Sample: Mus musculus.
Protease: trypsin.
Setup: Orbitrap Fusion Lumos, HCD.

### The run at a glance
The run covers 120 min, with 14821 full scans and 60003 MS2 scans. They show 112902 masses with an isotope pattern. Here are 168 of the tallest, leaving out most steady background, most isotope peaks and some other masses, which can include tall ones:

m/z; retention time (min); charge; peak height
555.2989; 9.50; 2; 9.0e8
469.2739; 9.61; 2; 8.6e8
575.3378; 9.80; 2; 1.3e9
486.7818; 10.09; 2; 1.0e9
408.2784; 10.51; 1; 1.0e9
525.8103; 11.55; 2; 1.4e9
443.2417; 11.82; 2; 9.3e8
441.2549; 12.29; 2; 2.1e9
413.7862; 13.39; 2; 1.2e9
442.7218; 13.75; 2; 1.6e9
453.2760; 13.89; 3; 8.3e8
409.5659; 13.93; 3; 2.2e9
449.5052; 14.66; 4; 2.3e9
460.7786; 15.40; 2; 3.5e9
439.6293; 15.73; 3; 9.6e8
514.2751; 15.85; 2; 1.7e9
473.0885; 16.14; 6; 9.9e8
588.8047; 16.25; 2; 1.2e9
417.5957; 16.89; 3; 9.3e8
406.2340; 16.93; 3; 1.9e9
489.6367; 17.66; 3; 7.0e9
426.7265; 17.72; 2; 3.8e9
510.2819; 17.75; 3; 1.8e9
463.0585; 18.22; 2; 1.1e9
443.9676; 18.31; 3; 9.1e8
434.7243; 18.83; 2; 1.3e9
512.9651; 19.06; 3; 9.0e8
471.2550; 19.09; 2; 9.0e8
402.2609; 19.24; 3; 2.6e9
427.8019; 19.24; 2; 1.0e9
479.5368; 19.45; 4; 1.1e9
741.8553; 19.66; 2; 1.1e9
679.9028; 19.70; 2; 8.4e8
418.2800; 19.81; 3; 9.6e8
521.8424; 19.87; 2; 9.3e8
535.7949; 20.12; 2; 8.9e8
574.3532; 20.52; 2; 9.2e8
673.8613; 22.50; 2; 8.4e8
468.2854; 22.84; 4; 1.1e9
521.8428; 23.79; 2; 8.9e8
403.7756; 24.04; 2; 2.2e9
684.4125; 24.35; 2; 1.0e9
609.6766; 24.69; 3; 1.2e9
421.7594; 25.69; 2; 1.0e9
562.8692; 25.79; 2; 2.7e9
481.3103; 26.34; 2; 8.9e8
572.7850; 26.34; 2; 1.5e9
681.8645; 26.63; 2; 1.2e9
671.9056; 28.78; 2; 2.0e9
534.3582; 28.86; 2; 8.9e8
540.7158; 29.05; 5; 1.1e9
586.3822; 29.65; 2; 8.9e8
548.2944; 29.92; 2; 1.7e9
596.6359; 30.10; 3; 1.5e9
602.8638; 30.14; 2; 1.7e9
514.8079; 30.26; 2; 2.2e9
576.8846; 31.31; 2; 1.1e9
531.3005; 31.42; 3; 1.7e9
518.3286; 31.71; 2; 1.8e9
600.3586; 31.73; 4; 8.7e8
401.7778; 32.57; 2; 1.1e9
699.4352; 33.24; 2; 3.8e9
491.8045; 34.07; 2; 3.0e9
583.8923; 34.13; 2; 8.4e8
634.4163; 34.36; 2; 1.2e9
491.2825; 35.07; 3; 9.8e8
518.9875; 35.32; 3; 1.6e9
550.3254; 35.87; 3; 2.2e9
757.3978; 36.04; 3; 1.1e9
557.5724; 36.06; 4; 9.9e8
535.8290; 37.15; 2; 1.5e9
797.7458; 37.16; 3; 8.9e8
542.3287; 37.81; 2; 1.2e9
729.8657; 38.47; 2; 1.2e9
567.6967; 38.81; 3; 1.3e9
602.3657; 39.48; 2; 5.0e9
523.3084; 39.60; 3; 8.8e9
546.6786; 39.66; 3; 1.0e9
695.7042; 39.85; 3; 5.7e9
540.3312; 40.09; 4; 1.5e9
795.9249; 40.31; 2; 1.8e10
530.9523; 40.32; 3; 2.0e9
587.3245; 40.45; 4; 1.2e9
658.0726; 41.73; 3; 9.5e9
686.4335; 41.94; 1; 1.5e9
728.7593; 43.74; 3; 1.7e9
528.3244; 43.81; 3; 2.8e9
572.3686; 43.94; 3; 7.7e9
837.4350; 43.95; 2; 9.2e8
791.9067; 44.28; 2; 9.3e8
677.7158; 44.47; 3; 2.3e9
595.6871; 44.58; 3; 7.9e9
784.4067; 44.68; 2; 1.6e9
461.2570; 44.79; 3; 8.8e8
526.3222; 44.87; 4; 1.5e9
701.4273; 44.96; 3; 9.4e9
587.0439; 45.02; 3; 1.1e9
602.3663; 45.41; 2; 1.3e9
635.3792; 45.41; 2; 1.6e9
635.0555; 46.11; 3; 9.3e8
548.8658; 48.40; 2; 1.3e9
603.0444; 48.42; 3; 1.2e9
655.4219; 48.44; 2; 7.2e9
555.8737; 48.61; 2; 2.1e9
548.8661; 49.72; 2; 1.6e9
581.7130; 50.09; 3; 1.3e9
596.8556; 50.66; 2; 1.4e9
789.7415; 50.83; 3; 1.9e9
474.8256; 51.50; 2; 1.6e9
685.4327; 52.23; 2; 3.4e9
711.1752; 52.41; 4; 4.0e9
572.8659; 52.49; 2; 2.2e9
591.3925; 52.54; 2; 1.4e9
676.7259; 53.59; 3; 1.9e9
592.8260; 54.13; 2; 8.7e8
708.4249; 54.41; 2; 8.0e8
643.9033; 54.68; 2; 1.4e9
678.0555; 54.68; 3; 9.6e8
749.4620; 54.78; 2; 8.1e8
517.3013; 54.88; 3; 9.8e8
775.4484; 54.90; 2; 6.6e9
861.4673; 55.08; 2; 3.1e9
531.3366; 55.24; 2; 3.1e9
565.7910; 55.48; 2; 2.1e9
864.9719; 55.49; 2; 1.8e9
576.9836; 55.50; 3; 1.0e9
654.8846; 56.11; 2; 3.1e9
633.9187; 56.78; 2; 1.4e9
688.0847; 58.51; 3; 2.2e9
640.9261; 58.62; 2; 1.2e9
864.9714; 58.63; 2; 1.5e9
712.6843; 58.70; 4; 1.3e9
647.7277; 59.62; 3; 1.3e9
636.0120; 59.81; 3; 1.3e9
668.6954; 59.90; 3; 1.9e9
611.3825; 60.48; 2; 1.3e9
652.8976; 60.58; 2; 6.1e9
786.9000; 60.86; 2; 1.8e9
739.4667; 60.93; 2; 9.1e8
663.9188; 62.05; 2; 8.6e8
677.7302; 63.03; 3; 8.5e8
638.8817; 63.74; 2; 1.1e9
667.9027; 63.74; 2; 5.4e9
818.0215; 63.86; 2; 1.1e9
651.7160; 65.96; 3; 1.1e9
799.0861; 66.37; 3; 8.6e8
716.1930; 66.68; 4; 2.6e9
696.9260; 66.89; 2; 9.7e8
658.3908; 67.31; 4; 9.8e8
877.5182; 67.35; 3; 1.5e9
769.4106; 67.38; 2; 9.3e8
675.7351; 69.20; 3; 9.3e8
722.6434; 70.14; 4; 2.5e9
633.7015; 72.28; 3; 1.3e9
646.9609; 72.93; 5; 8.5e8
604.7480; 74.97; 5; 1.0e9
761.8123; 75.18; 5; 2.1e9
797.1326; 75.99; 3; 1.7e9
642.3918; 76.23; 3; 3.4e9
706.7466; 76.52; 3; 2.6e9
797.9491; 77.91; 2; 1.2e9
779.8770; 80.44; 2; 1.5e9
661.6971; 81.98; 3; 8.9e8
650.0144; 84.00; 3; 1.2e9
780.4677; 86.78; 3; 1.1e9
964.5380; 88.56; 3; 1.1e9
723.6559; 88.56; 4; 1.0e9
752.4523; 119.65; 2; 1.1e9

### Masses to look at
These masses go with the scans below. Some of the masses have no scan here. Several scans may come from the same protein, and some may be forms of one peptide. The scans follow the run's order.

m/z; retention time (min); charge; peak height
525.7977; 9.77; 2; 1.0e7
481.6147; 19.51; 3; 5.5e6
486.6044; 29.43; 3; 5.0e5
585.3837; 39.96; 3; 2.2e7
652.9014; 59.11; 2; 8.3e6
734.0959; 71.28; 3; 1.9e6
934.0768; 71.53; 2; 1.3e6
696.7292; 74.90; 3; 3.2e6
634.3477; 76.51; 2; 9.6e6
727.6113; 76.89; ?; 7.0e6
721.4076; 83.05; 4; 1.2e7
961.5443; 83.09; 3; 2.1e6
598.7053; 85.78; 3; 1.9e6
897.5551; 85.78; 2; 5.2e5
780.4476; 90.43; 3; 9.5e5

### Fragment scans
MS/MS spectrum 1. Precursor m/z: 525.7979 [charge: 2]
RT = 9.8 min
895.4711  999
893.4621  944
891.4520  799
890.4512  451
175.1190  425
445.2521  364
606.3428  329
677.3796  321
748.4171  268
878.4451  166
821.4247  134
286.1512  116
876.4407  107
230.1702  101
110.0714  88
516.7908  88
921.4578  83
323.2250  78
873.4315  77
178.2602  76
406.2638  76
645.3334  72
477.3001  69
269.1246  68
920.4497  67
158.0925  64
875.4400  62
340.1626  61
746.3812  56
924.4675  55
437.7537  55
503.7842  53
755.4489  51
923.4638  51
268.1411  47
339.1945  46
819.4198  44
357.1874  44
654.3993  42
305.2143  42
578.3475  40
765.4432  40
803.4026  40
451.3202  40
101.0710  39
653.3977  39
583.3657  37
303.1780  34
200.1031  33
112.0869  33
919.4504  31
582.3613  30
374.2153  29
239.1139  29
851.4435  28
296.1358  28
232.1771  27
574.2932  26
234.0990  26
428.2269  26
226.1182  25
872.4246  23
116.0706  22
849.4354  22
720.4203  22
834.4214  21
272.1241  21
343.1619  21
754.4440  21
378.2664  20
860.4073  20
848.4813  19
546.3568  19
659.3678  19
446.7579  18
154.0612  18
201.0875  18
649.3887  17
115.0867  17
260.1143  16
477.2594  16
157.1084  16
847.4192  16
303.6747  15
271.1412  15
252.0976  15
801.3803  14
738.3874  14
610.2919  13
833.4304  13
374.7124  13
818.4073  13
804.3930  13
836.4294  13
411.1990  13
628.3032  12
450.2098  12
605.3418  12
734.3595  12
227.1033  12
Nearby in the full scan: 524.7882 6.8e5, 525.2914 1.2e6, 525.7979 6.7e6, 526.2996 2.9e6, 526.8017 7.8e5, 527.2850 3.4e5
Leading candidate: [TMTpro]-TAEAAQR, probability 0.99
Source protein: Acetyl-CoA acetyltransferase, mitochondrial (Acat1, Q8QZT1)
Ion assignments: imm. Q = 101.07 | imm. R-NH3 = 112.09 | y1-H2O = 157.11 | y1-NH3 = 158.09 | y1 = 175.12 | AAQ internal = 271.14 | AEA internal = 272.12 | y2-NH3 = 286.15 | y2 = 303.18 | tag ion = 305.21 | AEAA internal = 343.16 | y3-NH3 = 357.19 | y3 = 374.22 | a1 = 378.27 | b1 = 406.26 | y4-NH3 = 428.23 | y4 = 445.25 | b2 = 477.30 | precursor-H2O²⁺ = 516.79 | y5 = 574.29 | a3 = 578.35 | b3 = 606.34 | y6-NH3 = 628.30 | y6 = 645.33 | a4 = 649.39 | b4-H2O = 659.37 | b4 = 677.38 | a5 = 720.42 | b5 = 748.42

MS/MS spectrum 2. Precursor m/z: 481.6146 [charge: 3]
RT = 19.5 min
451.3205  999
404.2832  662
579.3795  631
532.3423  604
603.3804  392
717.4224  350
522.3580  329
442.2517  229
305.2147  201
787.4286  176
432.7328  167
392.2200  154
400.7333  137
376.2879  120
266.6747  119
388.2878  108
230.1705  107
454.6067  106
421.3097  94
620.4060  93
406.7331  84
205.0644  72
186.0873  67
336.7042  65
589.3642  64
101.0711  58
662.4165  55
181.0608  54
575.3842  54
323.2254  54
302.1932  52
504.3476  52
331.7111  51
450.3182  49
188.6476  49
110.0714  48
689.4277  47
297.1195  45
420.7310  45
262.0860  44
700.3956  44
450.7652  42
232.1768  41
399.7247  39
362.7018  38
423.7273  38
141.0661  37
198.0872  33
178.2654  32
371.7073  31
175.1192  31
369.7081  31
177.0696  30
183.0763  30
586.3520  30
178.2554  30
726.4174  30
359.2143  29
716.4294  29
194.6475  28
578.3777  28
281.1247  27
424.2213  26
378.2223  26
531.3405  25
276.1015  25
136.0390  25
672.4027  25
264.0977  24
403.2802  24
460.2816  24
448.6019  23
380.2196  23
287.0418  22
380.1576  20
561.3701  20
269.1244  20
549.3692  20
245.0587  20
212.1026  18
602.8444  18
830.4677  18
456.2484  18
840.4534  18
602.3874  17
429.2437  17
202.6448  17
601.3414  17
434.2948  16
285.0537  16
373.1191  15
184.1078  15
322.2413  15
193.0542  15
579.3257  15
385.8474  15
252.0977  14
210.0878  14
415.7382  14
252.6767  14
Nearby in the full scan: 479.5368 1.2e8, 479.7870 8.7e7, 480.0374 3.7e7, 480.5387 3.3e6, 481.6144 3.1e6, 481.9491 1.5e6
Leading candidate: [TMTpro]-VQANM[Oxidation]GAK[TMTpro], probability 0.99
Source protein: Methylmalonate-semialdehyde/malonate-semialdehyde dehydrogenase [acylating], mitochondrial (Aldh6a1, Q9EQ20)
Ion assignments: imm. Q = 101.07 | M[Oxidation]G-CO internal = 177.07 | AN internal = 186.09 | M[Oxidation]G internal = 205.06 | NM[Oxidation] internal = 262.09 | M[Oxidation]GA internal = 276.10 | tag ion = 305.21 | a1 = 376.29 | b1 = 404.28 | y5²⁺ = 420.73 | y1-NH3 = 434.29 | y1 = 451.32 | y6²⁺ = 456.25 | precursor-CH4SO³⁺ = 460.28 | a2 = 504.35 | y2 = 522.36 | b2 = 532.34 | y3-H2O = 561.37 | a3 = 575.38 | y3 = 579.38 | b3-NH3 = 586.35 | b3 = 603.38 | y4-CH4SO = 662.42 | a4 = 689.43 | b4-NH3 = 700.40 | b4 = 717.42 | y4 = 726.42 | y5 = 840.45

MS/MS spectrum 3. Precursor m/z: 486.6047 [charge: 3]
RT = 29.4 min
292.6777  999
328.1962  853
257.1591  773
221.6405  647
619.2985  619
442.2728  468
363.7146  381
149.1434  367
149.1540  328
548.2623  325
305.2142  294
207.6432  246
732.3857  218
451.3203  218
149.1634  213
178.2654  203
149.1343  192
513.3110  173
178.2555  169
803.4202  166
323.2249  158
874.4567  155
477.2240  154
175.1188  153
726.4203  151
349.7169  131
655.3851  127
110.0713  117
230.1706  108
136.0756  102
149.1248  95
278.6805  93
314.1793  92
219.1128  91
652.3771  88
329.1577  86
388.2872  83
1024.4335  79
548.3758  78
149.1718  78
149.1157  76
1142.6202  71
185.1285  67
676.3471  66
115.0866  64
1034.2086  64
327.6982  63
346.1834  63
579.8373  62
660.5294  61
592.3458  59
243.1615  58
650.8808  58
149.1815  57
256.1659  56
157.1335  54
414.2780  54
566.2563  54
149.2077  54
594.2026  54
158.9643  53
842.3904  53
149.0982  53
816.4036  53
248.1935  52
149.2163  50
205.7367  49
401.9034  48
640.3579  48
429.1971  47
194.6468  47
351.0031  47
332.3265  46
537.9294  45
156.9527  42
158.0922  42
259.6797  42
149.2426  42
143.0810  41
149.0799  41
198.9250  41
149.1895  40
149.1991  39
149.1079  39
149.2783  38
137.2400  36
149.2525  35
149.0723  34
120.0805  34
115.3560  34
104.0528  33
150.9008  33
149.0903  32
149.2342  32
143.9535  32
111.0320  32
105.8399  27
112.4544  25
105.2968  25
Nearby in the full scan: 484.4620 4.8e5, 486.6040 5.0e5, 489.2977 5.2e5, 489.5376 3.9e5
Leading candidate: [TMTpro]-HAAAALAAMNGR, probability 0.99
Source protein: Cytotoxic granule associated RNA binding protein TIA1 (Tia1, P52912)
Ion assignments: imm. M = 104.05 | imm. H = 110.07 | AA-CO internal = 115.09 | AA internal = 143.08 | AL-CO internal = 157.13 | y1-NH3 = 158.09 | y1 = 175.12 | AL internal = 185.13 | b1²⁺ = 221.64 | AAL internal = 256.17 | b2²⁺ = 257.16 | b3²⁺ = 292.68 | tag ion = 305.21 | b4²⁺ = 328.20 | y3-NH3 = 329.16 | y3 = 346.18 | b5²⁺ = 363.71 | a1 = 414.28 | b1 = 442.27 | y4 = 477.22 | b2 = 513.31 | y5 = 548.26 | y6 = 619.30 | b4 = 655.39 | b5 = 726.42 | y7 = 732.39 | y8 = 803.42 | y9 = 874.46

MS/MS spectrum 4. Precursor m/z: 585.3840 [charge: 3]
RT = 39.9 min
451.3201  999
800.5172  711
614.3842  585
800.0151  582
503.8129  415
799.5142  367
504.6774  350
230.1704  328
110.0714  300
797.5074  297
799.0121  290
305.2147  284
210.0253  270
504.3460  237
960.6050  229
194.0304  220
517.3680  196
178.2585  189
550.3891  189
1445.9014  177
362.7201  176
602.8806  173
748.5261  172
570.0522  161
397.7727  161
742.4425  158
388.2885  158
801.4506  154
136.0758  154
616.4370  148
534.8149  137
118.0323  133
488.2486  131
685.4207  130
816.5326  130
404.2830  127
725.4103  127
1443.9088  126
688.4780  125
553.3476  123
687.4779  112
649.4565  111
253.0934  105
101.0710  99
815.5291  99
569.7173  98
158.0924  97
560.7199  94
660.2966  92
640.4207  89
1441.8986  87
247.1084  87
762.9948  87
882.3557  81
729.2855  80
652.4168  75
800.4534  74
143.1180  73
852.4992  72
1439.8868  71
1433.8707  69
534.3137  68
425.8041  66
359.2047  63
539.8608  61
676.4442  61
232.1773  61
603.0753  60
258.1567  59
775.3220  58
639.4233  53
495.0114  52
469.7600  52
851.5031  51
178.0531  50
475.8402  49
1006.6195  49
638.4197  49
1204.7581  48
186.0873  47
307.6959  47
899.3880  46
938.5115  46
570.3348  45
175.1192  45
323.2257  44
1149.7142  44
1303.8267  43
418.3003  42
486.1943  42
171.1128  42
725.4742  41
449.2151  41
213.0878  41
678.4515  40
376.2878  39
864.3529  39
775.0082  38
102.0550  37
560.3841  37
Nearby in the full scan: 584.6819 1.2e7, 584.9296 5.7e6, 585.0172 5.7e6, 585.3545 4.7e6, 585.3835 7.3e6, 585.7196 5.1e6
Leading candidate: [TMTpro]-GK[TMTpro]PDVVVK[TMTpro], probability 0.99
Source protein: Acetyl-CoA acetyltransferase, mitochondrial (Acat1, Q8QZT1)
Ion assignments: tag ion = 305.21 | b2²⁺ = 397.77 | y1 = 451.32 | b4²⁺ = 503.81 | y2 = 550.39 | b5²⁺ = 553.35 | b6²⁺ = 602.88 | y3 = 649.46 | b7²⁺ = 652.42 | y4 = 748.53 | y6 = 960.61 | b4 = 1006.62 | b6 = 1204.76 | b7 = 1303.83
Apparently also in the isolation window: [TMTpro]-VLVAQHDAYK[TMTpro]/3 at m/z 584.68, with b2 = 517.37 | y2 = 614.38 | b3 = 616.44 | y3 = 685.42 | b4 = 687.48 | y4 = 800.45 | b5 = 815.53

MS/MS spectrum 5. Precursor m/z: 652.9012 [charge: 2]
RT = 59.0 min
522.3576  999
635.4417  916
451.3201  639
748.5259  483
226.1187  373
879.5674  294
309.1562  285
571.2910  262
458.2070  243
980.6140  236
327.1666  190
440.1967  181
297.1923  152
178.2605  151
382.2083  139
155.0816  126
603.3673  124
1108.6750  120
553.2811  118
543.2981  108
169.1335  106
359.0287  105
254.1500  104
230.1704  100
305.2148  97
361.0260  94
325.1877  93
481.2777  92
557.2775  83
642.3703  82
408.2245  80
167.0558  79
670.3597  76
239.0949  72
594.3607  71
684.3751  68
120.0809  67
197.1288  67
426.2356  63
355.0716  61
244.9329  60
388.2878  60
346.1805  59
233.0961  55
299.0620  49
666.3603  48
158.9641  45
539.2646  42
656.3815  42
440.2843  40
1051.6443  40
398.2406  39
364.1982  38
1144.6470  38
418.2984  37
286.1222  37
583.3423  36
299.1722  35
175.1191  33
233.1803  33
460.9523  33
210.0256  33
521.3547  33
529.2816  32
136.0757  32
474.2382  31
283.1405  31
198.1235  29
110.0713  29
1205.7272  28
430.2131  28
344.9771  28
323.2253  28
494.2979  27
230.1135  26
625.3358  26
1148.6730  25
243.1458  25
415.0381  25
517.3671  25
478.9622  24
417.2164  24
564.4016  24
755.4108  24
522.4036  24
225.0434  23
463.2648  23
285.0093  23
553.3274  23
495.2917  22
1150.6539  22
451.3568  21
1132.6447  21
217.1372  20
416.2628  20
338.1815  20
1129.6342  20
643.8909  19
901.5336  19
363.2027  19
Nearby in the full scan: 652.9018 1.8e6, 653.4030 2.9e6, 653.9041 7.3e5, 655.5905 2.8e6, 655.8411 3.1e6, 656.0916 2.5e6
Leading candidate: VPGATMLLAK[TMTpro], probability 0.99
Source protein: Methylmalonate-semialdehyde/malonate-semialdehyde dehydrogenase [acylating], mitochondrial (Aldh6a1, Q9EQ20)
Ion assignments: PG internal = 155.08 | a2 = 169.13 | b2 = 197.13 | PGA internal = 226.12 | GAT internal = 230.11 | TM internal = 233.10 | b3 = 254.15 | a4 = 297.19 | tag ion = 305.21 | b4 = 325.19 | PGAT internal = 327.17 | TML internal = 346.18 | a5 = 398.24 | b5-H2O = 408.22 | ATML internal = 417.22 | b5 = 426.24 | y5²⁺ = 440.28 | y1 = 451.32 | PGATM internal = 458.21 | y2 = 522.36 | a6 = 529.28 | b6-H2O = 539.26 | b6 = 557.28 | PGATML internal = 571.29 | y9-H2O²⁺ = 594.36 | y9²⁺ = 603.37 | y3 = 635.44 | precursor-H2O²⁺ = 643.89 | b7 = 670.36 | y4 = 748.53 | y5 = 879.57 | y6 = 980.61 | y7 = 1051.64 | y8 = 1108.68 | y9 = 1205.73

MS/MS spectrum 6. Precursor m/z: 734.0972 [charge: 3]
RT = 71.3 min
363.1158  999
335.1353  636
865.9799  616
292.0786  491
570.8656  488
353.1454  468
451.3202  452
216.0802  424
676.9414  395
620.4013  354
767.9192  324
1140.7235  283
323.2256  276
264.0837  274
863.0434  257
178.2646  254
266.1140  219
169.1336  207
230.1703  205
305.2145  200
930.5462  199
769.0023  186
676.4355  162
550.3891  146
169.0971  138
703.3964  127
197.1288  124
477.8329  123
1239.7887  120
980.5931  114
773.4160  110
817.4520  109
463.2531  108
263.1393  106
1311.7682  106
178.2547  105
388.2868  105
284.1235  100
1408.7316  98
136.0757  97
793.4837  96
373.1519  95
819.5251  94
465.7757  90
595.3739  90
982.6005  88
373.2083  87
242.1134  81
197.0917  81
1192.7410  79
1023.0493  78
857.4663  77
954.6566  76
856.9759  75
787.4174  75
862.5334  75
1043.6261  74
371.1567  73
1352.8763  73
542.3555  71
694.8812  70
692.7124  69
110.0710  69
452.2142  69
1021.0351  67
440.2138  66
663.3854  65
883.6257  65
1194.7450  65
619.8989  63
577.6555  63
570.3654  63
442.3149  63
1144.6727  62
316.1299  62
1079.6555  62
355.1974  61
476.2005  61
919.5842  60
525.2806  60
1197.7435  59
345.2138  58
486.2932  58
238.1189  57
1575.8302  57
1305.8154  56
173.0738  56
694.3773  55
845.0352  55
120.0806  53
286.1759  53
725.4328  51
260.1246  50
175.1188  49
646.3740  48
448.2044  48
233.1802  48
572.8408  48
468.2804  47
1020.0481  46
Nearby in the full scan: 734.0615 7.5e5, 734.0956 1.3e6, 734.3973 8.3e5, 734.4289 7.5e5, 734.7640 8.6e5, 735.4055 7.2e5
Leading candidate: C[Carbamidomethyl]MALSTAILVGEAK[TMTpro]K[TMTpro], probability 0.99
Source protein: Methylmalonate-semialdehyde/malonate-semialdehyde dehydrogenase [acylating], mitochondrial (Aldh6a1, Q9EQ20)
Ion assignments: STA-H2O internal = 242.11 | STA internal = 260.12 | a2 = 264.08 | TAI internal = 286.18 | b2 = 292.08 | tag ion = 305.21 | b3 = 363.12 | ALST internal = 373.21 | y2²⁺ = 442.31 | a4 = 448.20 | y1 = 451.32 | b4 = 476.20 | y3²⁺ = 477.83 | y4²⁺ = 542.36 | y5²⁺ = 570.87 | y6²⁺ = 620.40 | y7²⁺ = 676.94 | y9²⁺ = 769.00 | y10²⁺ = 819.53 | y11²⁺ = 863.04 | y2 = 883.63 | y12²⁺ = 919.58 | y3 = 954.66 | y5 = 1140.72 | y6 = 1239.79 | y7 = 1352.88

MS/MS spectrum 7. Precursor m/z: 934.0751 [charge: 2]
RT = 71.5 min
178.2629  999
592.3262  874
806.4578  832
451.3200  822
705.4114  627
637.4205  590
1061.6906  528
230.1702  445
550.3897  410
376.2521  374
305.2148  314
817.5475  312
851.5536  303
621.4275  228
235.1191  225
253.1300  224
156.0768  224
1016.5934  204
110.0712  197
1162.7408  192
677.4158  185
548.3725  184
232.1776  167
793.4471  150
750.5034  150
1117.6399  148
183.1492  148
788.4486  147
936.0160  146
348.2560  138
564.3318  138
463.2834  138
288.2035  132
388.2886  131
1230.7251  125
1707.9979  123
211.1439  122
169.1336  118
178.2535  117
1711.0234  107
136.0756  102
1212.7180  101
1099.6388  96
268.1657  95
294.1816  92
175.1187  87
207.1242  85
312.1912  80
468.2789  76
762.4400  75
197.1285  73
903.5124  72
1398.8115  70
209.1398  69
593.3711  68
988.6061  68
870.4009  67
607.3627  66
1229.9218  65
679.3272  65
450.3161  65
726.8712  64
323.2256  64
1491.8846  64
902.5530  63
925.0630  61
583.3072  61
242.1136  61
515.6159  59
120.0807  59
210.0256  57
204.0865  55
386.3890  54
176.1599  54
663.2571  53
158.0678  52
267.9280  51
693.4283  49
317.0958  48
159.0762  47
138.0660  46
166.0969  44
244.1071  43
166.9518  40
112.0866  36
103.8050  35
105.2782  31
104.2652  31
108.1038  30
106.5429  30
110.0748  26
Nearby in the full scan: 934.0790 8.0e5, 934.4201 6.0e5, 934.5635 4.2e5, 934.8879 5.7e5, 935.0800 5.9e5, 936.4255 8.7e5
Leading candidate: [TMTpro]-ASEITPITISVK[TMTpro], probability 0.99
Source protein: Acetyl-CoA acetyltransferase, mitochondrial (Acat1, Q8QZT1)
Ion assignments: PI-CO internal = 183.15 | PI internal = 211.14 | ITP-H2O internal = 294.18 | tag ion = 305.21 | ITP internal = 312.19 | a1 = 348.26 | b1 = 376.25 | y1 = 451.32 | b2 = 463.28 | y2 = 550.39 | a3 = 564.33 | b3 = 592.33 | y3 = 637.42 | a4 = 677.42 | b4 = 705.41 | y4 = 750.50 | b5-H2O = 788.45 | b5 = 806.46 | y5 = 851.55 | b6 = 903.51 | precursor-H2O²⁺ = 925.06 | a7 = 988.61 | b7 = 1016.59 | y7 = 1061.69 | b8-H2O = 1099.64 | b8 = 1117.64 | y8 = 1162.74 | b9-H2O = 1212.72 | b9 = 1230.73 | b11-H2O = 1398.81 | y11 = 1491.88

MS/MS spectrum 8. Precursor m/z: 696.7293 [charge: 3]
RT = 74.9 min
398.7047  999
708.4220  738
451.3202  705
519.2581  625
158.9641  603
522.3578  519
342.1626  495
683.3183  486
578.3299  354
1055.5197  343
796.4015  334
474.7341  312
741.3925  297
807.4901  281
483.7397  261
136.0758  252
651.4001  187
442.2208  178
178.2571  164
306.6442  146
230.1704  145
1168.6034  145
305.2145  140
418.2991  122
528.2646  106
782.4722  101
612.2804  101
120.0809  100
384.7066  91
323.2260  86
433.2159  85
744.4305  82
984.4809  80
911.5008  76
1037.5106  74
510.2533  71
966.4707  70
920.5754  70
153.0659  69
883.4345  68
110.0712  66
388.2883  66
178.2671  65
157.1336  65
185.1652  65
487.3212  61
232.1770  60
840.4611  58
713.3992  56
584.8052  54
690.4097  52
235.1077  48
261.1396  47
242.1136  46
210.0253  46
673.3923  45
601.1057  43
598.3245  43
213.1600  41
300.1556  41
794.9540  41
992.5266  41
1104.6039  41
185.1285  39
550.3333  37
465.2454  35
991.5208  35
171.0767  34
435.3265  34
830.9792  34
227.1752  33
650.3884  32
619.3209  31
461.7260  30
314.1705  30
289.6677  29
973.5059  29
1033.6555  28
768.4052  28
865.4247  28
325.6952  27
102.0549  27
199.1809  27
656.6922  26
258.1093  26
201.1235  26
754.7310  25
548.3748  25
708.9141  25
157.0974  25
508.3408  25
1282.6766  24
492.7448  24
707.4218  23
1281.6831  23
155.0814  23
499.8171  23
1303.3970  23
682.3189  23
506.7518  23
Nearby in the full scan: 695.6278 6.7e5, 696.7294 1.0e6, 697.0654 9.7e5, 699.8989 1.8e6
Leading candidate: [TMTpro]-C[Carbamidomethyl]M[Oxidation]ALSTAILVGEAK[TMTpro], probability 0.99
Source protein: Methylmalonate-semialdehyde/malonate-semialdehyde dehydrogenase [acylating], mitochondrial (Aldh6a1, Q9EQ20)
Ion assignments: imm. E = 102.05 | GEA internal = 258.11 | tag ion = 305.21 | y1 = 451.32 | b1 = 465.25 | y2 = 522.36 | b2 = 612.28 | b3-CH4SO = 619.32 | y3 = 651.40 | b3 = 683.32 | y4-H2O = 690.41 | y4 = 708.42 | a4 = 768.41 | b4 = 796.40 | y5 = 807.49 | b5-H2O = 865.42 | b5 = 883.43 | y6 = 920.58 | b6-H2O = 966.47 | b6 = 984.48 | b7-CH4SO = 991.52 | b7-CH4SO+i = 992.53 | y7 = 1033.66 | b7-H2O = 1037.51 | b7 = 1055.52 | b8-CH4SO = 1104.60 | b8 = 1168.60 | b9 = 1281.68 | b9+i = 1282.68

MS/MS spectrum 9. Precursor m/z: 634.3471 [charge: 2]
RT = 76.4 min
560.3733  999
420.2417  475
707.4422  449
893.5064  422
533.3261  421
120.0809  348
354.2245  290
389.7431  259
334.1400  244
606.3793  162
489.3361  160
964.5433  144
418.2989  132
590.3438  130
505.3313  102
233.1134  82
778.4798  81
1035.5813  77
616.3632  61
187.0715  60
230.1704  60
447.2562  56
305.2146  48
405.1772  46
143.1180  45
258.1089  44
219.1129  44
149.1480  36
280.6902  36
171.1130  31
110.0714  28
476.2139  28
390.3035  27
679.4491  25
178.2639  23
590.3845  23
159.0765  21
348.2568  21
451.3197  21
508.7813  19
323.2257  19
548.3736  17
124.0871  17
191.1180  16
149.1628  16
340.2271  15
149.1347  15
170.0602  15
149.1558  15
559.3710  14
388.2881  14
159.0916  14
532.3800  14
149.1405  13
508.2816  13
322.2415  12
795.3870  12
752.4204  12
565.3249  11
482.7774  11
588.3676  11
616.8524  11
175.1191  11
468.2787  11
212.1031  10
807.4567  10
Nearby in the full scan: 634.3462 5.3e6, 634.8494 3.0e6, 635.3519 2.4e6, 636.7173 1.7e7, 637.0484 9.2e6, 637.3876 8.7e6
Leading candidate: [TMTpro]-IAAFADAAVD, probability 0.99
Source protein: Acetyl-CoA acetyltransferase, mitochondrial (Acat1, Q8QZT1)
Ion assignments: imm. F = 120.08 | AV-CO internal = 143.12 | AD-CO internal = 159.08 | AV internal = 171.11 | AD internal = 187.07 | AF-CO internal = 191.12 | AF internal = 219.11 | y2 = 233.11 | ADA internal = 258.11 | tag ion = 305.21 | FAD internal = 334.14 | a1 = 390.30 | AFAD internal = 405.18 | b1 = 418.30 | b2 = 489.34 | a3 = 532.38 | b3 = 560.37 | a4 = 679.45 | b4 = 707.44 | b5 = 778.48 | b6 = 893.51 | b7 = 964.54 | b8 = 1035.58

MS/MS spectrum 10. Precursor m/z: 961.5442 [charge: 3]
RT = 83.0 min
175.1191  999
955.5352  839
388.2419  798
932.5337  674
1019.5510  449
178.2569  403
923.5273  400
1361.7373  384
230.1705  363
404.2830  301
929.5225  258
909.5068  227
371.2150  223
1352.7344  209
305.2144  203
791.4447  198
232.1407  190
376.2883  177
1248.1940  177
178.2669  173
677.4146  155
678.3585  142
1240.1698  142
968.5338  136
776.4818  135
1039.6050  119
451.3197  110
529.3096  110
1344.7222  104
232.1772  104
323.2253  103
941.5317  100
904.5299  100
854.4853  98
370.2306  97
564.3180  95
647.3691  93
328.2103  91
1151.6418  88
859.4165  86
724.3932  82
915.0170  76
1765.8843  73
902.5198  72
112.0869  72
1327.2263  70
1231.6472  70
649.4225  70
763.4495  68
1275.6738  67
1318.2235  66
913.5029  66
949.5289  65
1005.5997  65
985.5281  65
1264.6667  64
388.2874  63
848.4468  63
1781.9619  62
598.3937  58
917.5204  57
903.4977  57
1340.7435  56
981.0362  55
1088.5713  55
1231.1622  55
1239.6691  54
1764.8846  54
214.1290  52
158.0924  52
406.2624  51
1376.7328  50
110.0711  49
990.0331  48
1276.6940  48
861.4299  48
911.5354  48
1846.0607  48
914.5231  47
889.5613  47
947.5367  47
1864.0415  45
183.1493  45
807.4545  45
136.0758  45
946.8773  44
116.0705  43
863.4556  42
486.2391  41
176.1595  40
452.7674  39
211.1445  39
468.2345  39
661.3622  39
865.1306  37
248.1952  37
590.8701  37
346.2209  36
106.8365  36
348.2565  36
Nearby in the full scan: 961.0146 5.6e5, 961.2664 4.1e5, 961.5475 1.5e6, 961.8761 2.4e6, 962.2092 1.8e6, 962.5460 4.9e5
Leading candidate: [TMTpro]-VC[Carbamidomethyl]NLIDSGTK[TMTpro]EGASILLDGRR, probability 0.99
Source protein: Methylmalonate-semialdehyde/malonate-semialdehyde dehydrogenase [acylating], mitochondrial (Aldh6a1, Q9EQ20)
Ion assignments: imm. R-NH3 = 112.09 | y1-NH3 = 158.09 | y1 = 175.12 | GR internal = 214.13 | tag ion = 305.21 | y3-H2O = 370.23 | y3-NH3 = 371.22 | a1 = 376.29 | y3 = 388.24 | b1 = 404.28 | y4-NH3 = 486.24 | y10²⁺ = 529.31 | b2 = 564.32 | b3 = 678.36 | a4 = 763.45 | b4 = 791.44 | b5 = 904.53 | y8-H2O = 911.54 | b11²⁺ = 913.50 | y15-H2O²⁺ = 923.53 | y15²⁺ = 932.53 | precursor-H2O³⁺ = 955.54 | b13-H2O²⁺ = 968.53 | y16-H2O²⁺ = 981.04 | b6 = 1019.55 | y10-H2O = 1039.61 | b7-H2O = 1088.57 | y19-NH3²⁺ = 1151.64 | y20-H2O²⁺ = 1231.16 | y20-NH3²⁺ = 1231.65 | b18-NH3²⁺ = 1239.67 | y20²⁺ = 1240.17 | b18²⁺ = 1248.19 | b9 = 1264.67 | b19²⁺ = 1276.69 | y15-H2O = 1846.06 | y15 = 1864.04

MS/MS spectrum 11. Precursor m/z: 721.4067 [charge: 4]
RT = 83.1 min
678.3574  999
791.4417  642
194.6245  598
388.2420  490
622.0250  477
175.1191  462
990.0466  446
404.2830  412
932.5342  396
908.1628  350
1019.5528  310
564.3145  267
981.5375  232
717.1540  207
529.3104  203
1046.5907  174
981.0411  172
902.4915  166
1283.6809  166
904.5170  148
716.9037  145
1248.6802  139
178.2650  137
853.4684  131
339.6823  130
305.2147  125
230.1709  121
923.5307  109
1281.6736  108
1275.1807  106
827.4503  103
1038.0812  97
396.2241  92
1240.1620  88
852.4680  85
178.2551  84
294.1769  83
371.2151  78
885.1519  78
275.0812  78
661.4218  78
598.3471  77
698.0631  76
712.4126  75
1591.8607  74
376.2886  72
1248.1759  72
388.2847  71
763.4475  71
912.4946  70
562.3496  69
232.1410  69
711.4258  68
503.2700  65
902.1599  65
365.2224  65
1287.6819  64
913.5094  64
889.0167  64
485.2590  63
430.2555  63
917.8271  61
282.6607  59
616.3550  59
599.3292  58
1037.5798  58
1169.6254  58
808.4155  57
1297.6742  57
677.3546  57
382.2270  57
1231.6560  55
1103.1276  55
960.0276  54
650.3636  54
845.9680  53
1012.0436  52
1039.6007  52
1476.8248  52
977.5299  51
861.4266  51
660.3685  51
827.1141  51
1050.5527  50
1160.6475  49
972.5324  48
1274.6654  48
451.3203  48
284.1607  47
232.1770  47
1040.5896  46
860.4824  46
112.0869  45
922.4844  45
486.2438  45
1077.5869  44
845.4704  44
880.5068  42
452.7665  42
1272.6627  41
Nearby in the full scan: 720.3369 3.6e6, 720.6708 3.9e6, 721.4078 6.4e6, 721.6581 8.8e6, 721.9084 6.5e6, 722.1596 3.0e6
The same neutral mass as scan 10, in a different charge state and at about the same time. Recurring here: that scan's b5, b6, b11²⁺, y1, y3, y10²⁺, y15²⁺ and y20²⁺.
Leading candidate: [TMTpro]-VC[Carbamidomethyl]NLIDSGTK[TMTpro]EGASILLDGRR, probability 0.99
Source protein: Methylmalonate-semialdehyde/malonate-semialdehyde dehydrogenase [acylating], mitochondrial (Aldh6a1, Q9EQ20)
Ion assignments: imm. R-NH3 = 112.09 | y1 = 175.12 | y3²⁺ = 194.62 | C[Carbamidomethyl]N internal = 275.08 | tag ion = 305.21 | y6²⁺ = 365.22 | y3-NH3 = 371.22 | a1 = 376.29 | y3 = 388.24 | y11³⁺ = 396.22 | b1 = 404.28 | y4-H2O = 485.26 | y4-NH3 = 486.24 | y4 = 503.27 | y10²⁺ = 529.31 | K[TMTpro]E internal = 562.35 | b2 = 564.31 | y5-H2O = 598.35 | y5-NH3 = 599.33 | y5 = 616.36 | y15³⁺ = 622.03 | a3 = 650.36 | y16³⁺ = 660.37 | b3 = 678.36 | y17³⁺ = 698.06 | y6-H2O = 711.43 | y6-NH3 = 712.41 | precursor-H2O⁴⁺ = 716.90 | precursor-NH3⁴⁺ = 717.15 | a4 = 763.45 | b4 = 791.44 | y20³⁺ = 827.11 | y20³⁺+i = 827.45 | y14-NH3²⁺ = 880.51 | y14²⁺ = 889.02 | b5 = 904.52 | b11²⁺ = 913.51 | y15-H2O²⁺ = 923.53 | y15²⁺ = 932.53 | b13²⁺ = 977.53 | y16-H2O²⁺ = 981.04 | y16-NH3²⁺ = 981.54 | y16²⁺ = 990.05 | b14-H2O²⁺ = 1012.04 | b6 = 1019.55 | y17-H2O²⁺ = 1037.58 | y17-NH3²⁺ = 1038.08 | y10-H2O = 1039.60 | y10-NH3 = 1040.59 | y17²⁺ = 1046.59 | b15²⁺ = 1077.59 | y18²⁺ = 1103.13 | y11-NH3 = 1169.63 | y20-NH3²⁺ = 1231.66 | y20²⁺ = 1240.16

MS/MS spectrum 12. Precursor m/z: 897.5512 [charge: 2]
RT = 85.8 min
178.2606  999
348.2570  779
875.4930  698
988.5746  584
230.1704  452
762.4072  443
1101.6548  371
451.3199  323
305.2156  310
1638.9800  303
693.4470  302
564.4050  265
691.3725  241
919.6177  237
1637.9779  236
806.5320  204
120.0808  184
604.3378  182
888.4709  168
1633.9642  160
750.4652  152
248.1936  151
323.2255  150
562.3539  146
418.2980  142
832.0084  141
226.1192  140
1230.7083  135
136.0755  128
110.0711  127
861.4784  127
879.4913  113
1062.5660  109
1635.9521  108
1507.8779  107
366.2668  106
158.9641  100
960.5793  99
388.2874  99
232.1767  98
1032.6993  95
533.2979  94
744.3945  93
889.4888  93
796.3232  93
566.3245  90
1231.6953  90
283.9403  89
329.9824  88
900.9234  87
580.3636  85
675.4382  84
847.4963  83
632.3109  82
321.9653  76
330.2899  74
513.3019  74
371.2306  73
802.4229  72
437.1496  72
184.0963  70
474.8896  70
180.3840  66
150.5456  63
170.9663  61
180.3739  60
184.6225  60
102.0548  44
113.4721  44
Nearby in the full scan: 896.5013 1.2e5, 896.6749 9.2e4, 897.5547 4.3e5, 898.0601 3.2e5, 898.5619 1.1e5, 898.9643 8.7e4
Leading candidate: [TMTpro]-GGGGASALLIEK[TMTpro]L, probability 0.99
Source protein: Acetyl-CoA acetyltransferase, mitochondrial (Acat1, Q8QZT1)
Ion assignments: imm. E = 102.05 | tag ion = 305.22 | b4 = 533.30 | y2 = 564.41 | b5 = 604.34 | y3-H2O = 675.44 | b6 = 691.37 | y3 = 693.45 | b7-H2O = 744.39 | b7 = 762.41 | y4 = 806.53 | b12²⁺ = 832.01 | a8 = 847.50 | b8 = 875.49 | y5 = 919.62 | a9 = 960.58 | b9 = 988.57 | y6 = 1032.70 | b10 = 1101.65 | b11 = 1230.71

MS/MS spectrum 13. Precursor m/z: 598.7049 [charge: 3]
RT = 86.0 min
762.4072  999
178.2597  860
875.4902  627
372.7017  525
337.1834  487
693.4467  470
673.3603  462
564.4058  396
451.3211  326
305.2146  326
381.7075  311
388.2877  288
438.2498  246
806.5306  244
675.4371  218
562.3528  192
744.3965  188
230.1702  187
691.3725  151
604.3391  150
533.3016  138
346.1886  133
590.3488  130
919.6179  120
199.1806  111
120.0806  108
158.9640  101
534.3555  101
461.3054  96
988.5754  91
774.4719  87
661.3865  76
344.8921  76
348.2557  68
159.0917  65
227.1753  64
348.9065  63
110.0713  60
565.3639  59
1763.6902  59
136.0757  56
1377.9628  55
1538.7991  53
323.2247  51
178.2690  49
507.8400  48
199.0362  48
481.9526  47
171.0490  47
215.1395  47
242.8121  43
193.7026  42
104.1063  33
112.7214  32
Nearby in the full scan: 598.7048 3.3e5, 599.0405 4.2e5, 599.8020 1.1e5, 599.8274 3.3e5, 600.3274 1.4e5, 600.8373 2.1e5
The same neutral mass as scan 12, in a different charge state and at about the same time. Recurring here: that scan's b6, b7, b8, b9, y2, y3, y4 and y5.
Leading candidate: [TMTpro]-GGGGASALLIEK[TMTpro]L, probability 0.99
Source protein: Acetyl-CoA acetyltransferase, mitochondrial (Acat1, Q8QZT1)
Ion assignments: LL-CO internal = 199.18 | LL internal = 227.18 | tag ion = 305.21 | b4 = 533.30 | EK[TMTpro]-CO internal = 534.36 | EK[TMTpro] internal = 562.35 | y2 = 564.41 | b5 = 604.34 | b6-H2O = 673.36 | y3-H2O = 675.44 | b6 = 691.37 | y3 = 693.45 | b7-H2O = 744.40 | b7 = 762.41 | y4 = 806.53 | b8 = 875.49 | y5 = 919.62 | b9 = 988.58

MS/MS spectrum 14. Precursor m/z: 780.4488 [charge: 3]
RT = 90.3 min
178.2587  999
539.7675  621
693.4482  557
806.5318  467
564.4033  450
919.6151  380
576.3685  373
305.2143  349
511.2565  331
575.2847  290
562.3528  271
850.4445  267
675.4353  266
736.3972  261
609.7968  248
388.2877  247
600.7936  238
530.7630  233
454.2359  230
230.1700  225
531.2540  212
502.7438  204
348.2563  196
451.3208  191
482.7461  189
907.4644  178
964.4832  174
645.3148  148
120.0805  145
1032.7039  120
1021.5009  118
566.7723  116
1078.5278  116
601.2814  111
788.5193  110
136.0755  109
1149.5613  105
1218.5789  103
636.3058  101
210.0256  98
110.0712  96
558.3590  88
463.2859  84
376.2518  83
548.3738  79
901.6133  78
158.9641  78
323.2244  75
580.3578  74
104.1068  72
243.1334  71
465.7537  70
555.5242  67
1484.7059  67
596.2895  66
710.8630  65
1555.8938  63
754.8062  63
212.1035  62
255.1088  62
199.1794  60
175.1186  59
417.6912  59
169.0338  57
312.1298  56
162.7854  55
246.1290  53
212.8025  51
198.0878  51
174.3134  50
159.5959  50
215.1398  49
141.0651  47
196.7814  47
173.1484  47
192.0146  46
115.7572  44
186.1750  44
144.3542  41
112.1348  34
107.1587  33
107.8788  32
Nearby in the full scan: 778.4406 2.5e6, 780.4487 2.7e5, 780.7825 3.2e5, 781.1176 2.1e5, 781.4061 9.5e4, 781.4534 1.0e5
Against scan 13, this peptide measures about 545.23 Da heavier. Shared peaks include scan 13's y2, y3, y4 and y5. Shifted by that mass: scan 13's b4 to 1078.53 (b9 here), b5 to 1149.56 (b10 here).
Leading candidate: [TMTpro]-ASIC[Carbamidomethyl]NGGGGASALLIEK[TMTpro]L, probability 0.99
Source protein: Acetyl-CoA acetyltransferase, mitochondrial (Acat1, Q8QZT1)
Ion assignments: tag ion = 305.21 | a1 = 348.26 | b1 = 376.25 | b2 = 463.29 | a3 = 548.37 | b3-H2O = 558.36 | y2 = 564.40 | b3 = 576.37 | y3-H2O = 675.44 | y3 = 693.45 | b4 = 736.40 | y4-H2O = 788.52 | y4 = 806.53 | b5 = 850.44 | y5-H2O = 901.61 | b6 = 907.46 | y5 = 919.62 | b7 = 964.48 | b8 = 1021.50 | y6 = 1032.70 | b9 = 1078.53 | b10 = 1149.56 | b11-H2O = 1218.58

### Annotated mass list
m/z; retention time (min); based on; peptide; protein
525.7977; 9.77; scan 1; [TMTpro]-TAEAAQR; Acat1
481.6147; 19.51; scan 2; [TMTpro]-VQANM[Oxidation]GAK[TMTpro]; Aldh6a1
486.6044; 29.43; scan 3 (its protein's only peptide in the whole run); [TMTpro]-HAAAALAAMNGR; Tia1 (rests on one peptide)
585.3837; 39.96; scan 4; [TMTpro]-GK[TMTpro]PDVVVK[TMTpro]; Acat1
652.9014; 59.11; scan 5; VPGATMLLAK[TMTpro]; Aldh6a1
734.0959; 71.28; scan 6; C[Carbamidomethyl]MALSTAILVGEAK[TMTpro]K[TMTpro]; Aldh6a1
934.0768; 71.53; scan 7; [TMTpro]-ASEITPITISVK[TMTpro]; Acat1
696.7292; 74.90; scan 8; [TMTpro]-C[Carbamidomethyl]M[Oxidation]ALSTAILVGEAK[TMTpro]; Aldh6a1
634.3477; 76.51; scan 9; [TMTpro]-IAAFADAAVD; Acat1
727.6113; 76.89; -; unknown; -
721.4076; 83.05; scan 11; [TMTpro]-VC[Carbamidomethyl]NLIDSGTK[TMTpro]EGASILLDGRR; Aldh6a1
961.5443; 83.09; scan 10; [TMTpro]-VC[Carbamidomethyl]NLIDSGTK[TMTpro]EGASILLDGRR; Aldh6a1
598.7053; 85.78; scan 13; [TMTpro]-GGGGASALLIEK[TMTpro]L; Acat1
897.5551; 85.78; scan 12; [TMTpro]-GGGGASALLIEK[TMTpro]L; Acat1
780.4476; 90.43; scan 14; [TMTpro]-ASIC[Carbamidomethyl]NGGGGASALLIEK[TMTpro]L; Acat1

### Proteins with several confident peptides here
- Scans 1, 4, 7, 9, 12, 13 and 14: 6 peptides of Acetyl-CoA acetyltransferase, mitochondrial (Acat1, Q8QZT1). These scans cover residues 229-248, 294-300, 309-318 and 407-424 of its 424 residues.
- Scans 2, 5, 6, 8, 10 and 11: 5 peptides of Methylmalonate-semialdehyde/malonate-semialdehyde dehydrogenase [acylating], mitochondrial (Aldh6a1, Q9EQ20). These scans cover residues 214-223, 280-287, 317-331 and 367-387 of its 535 residues.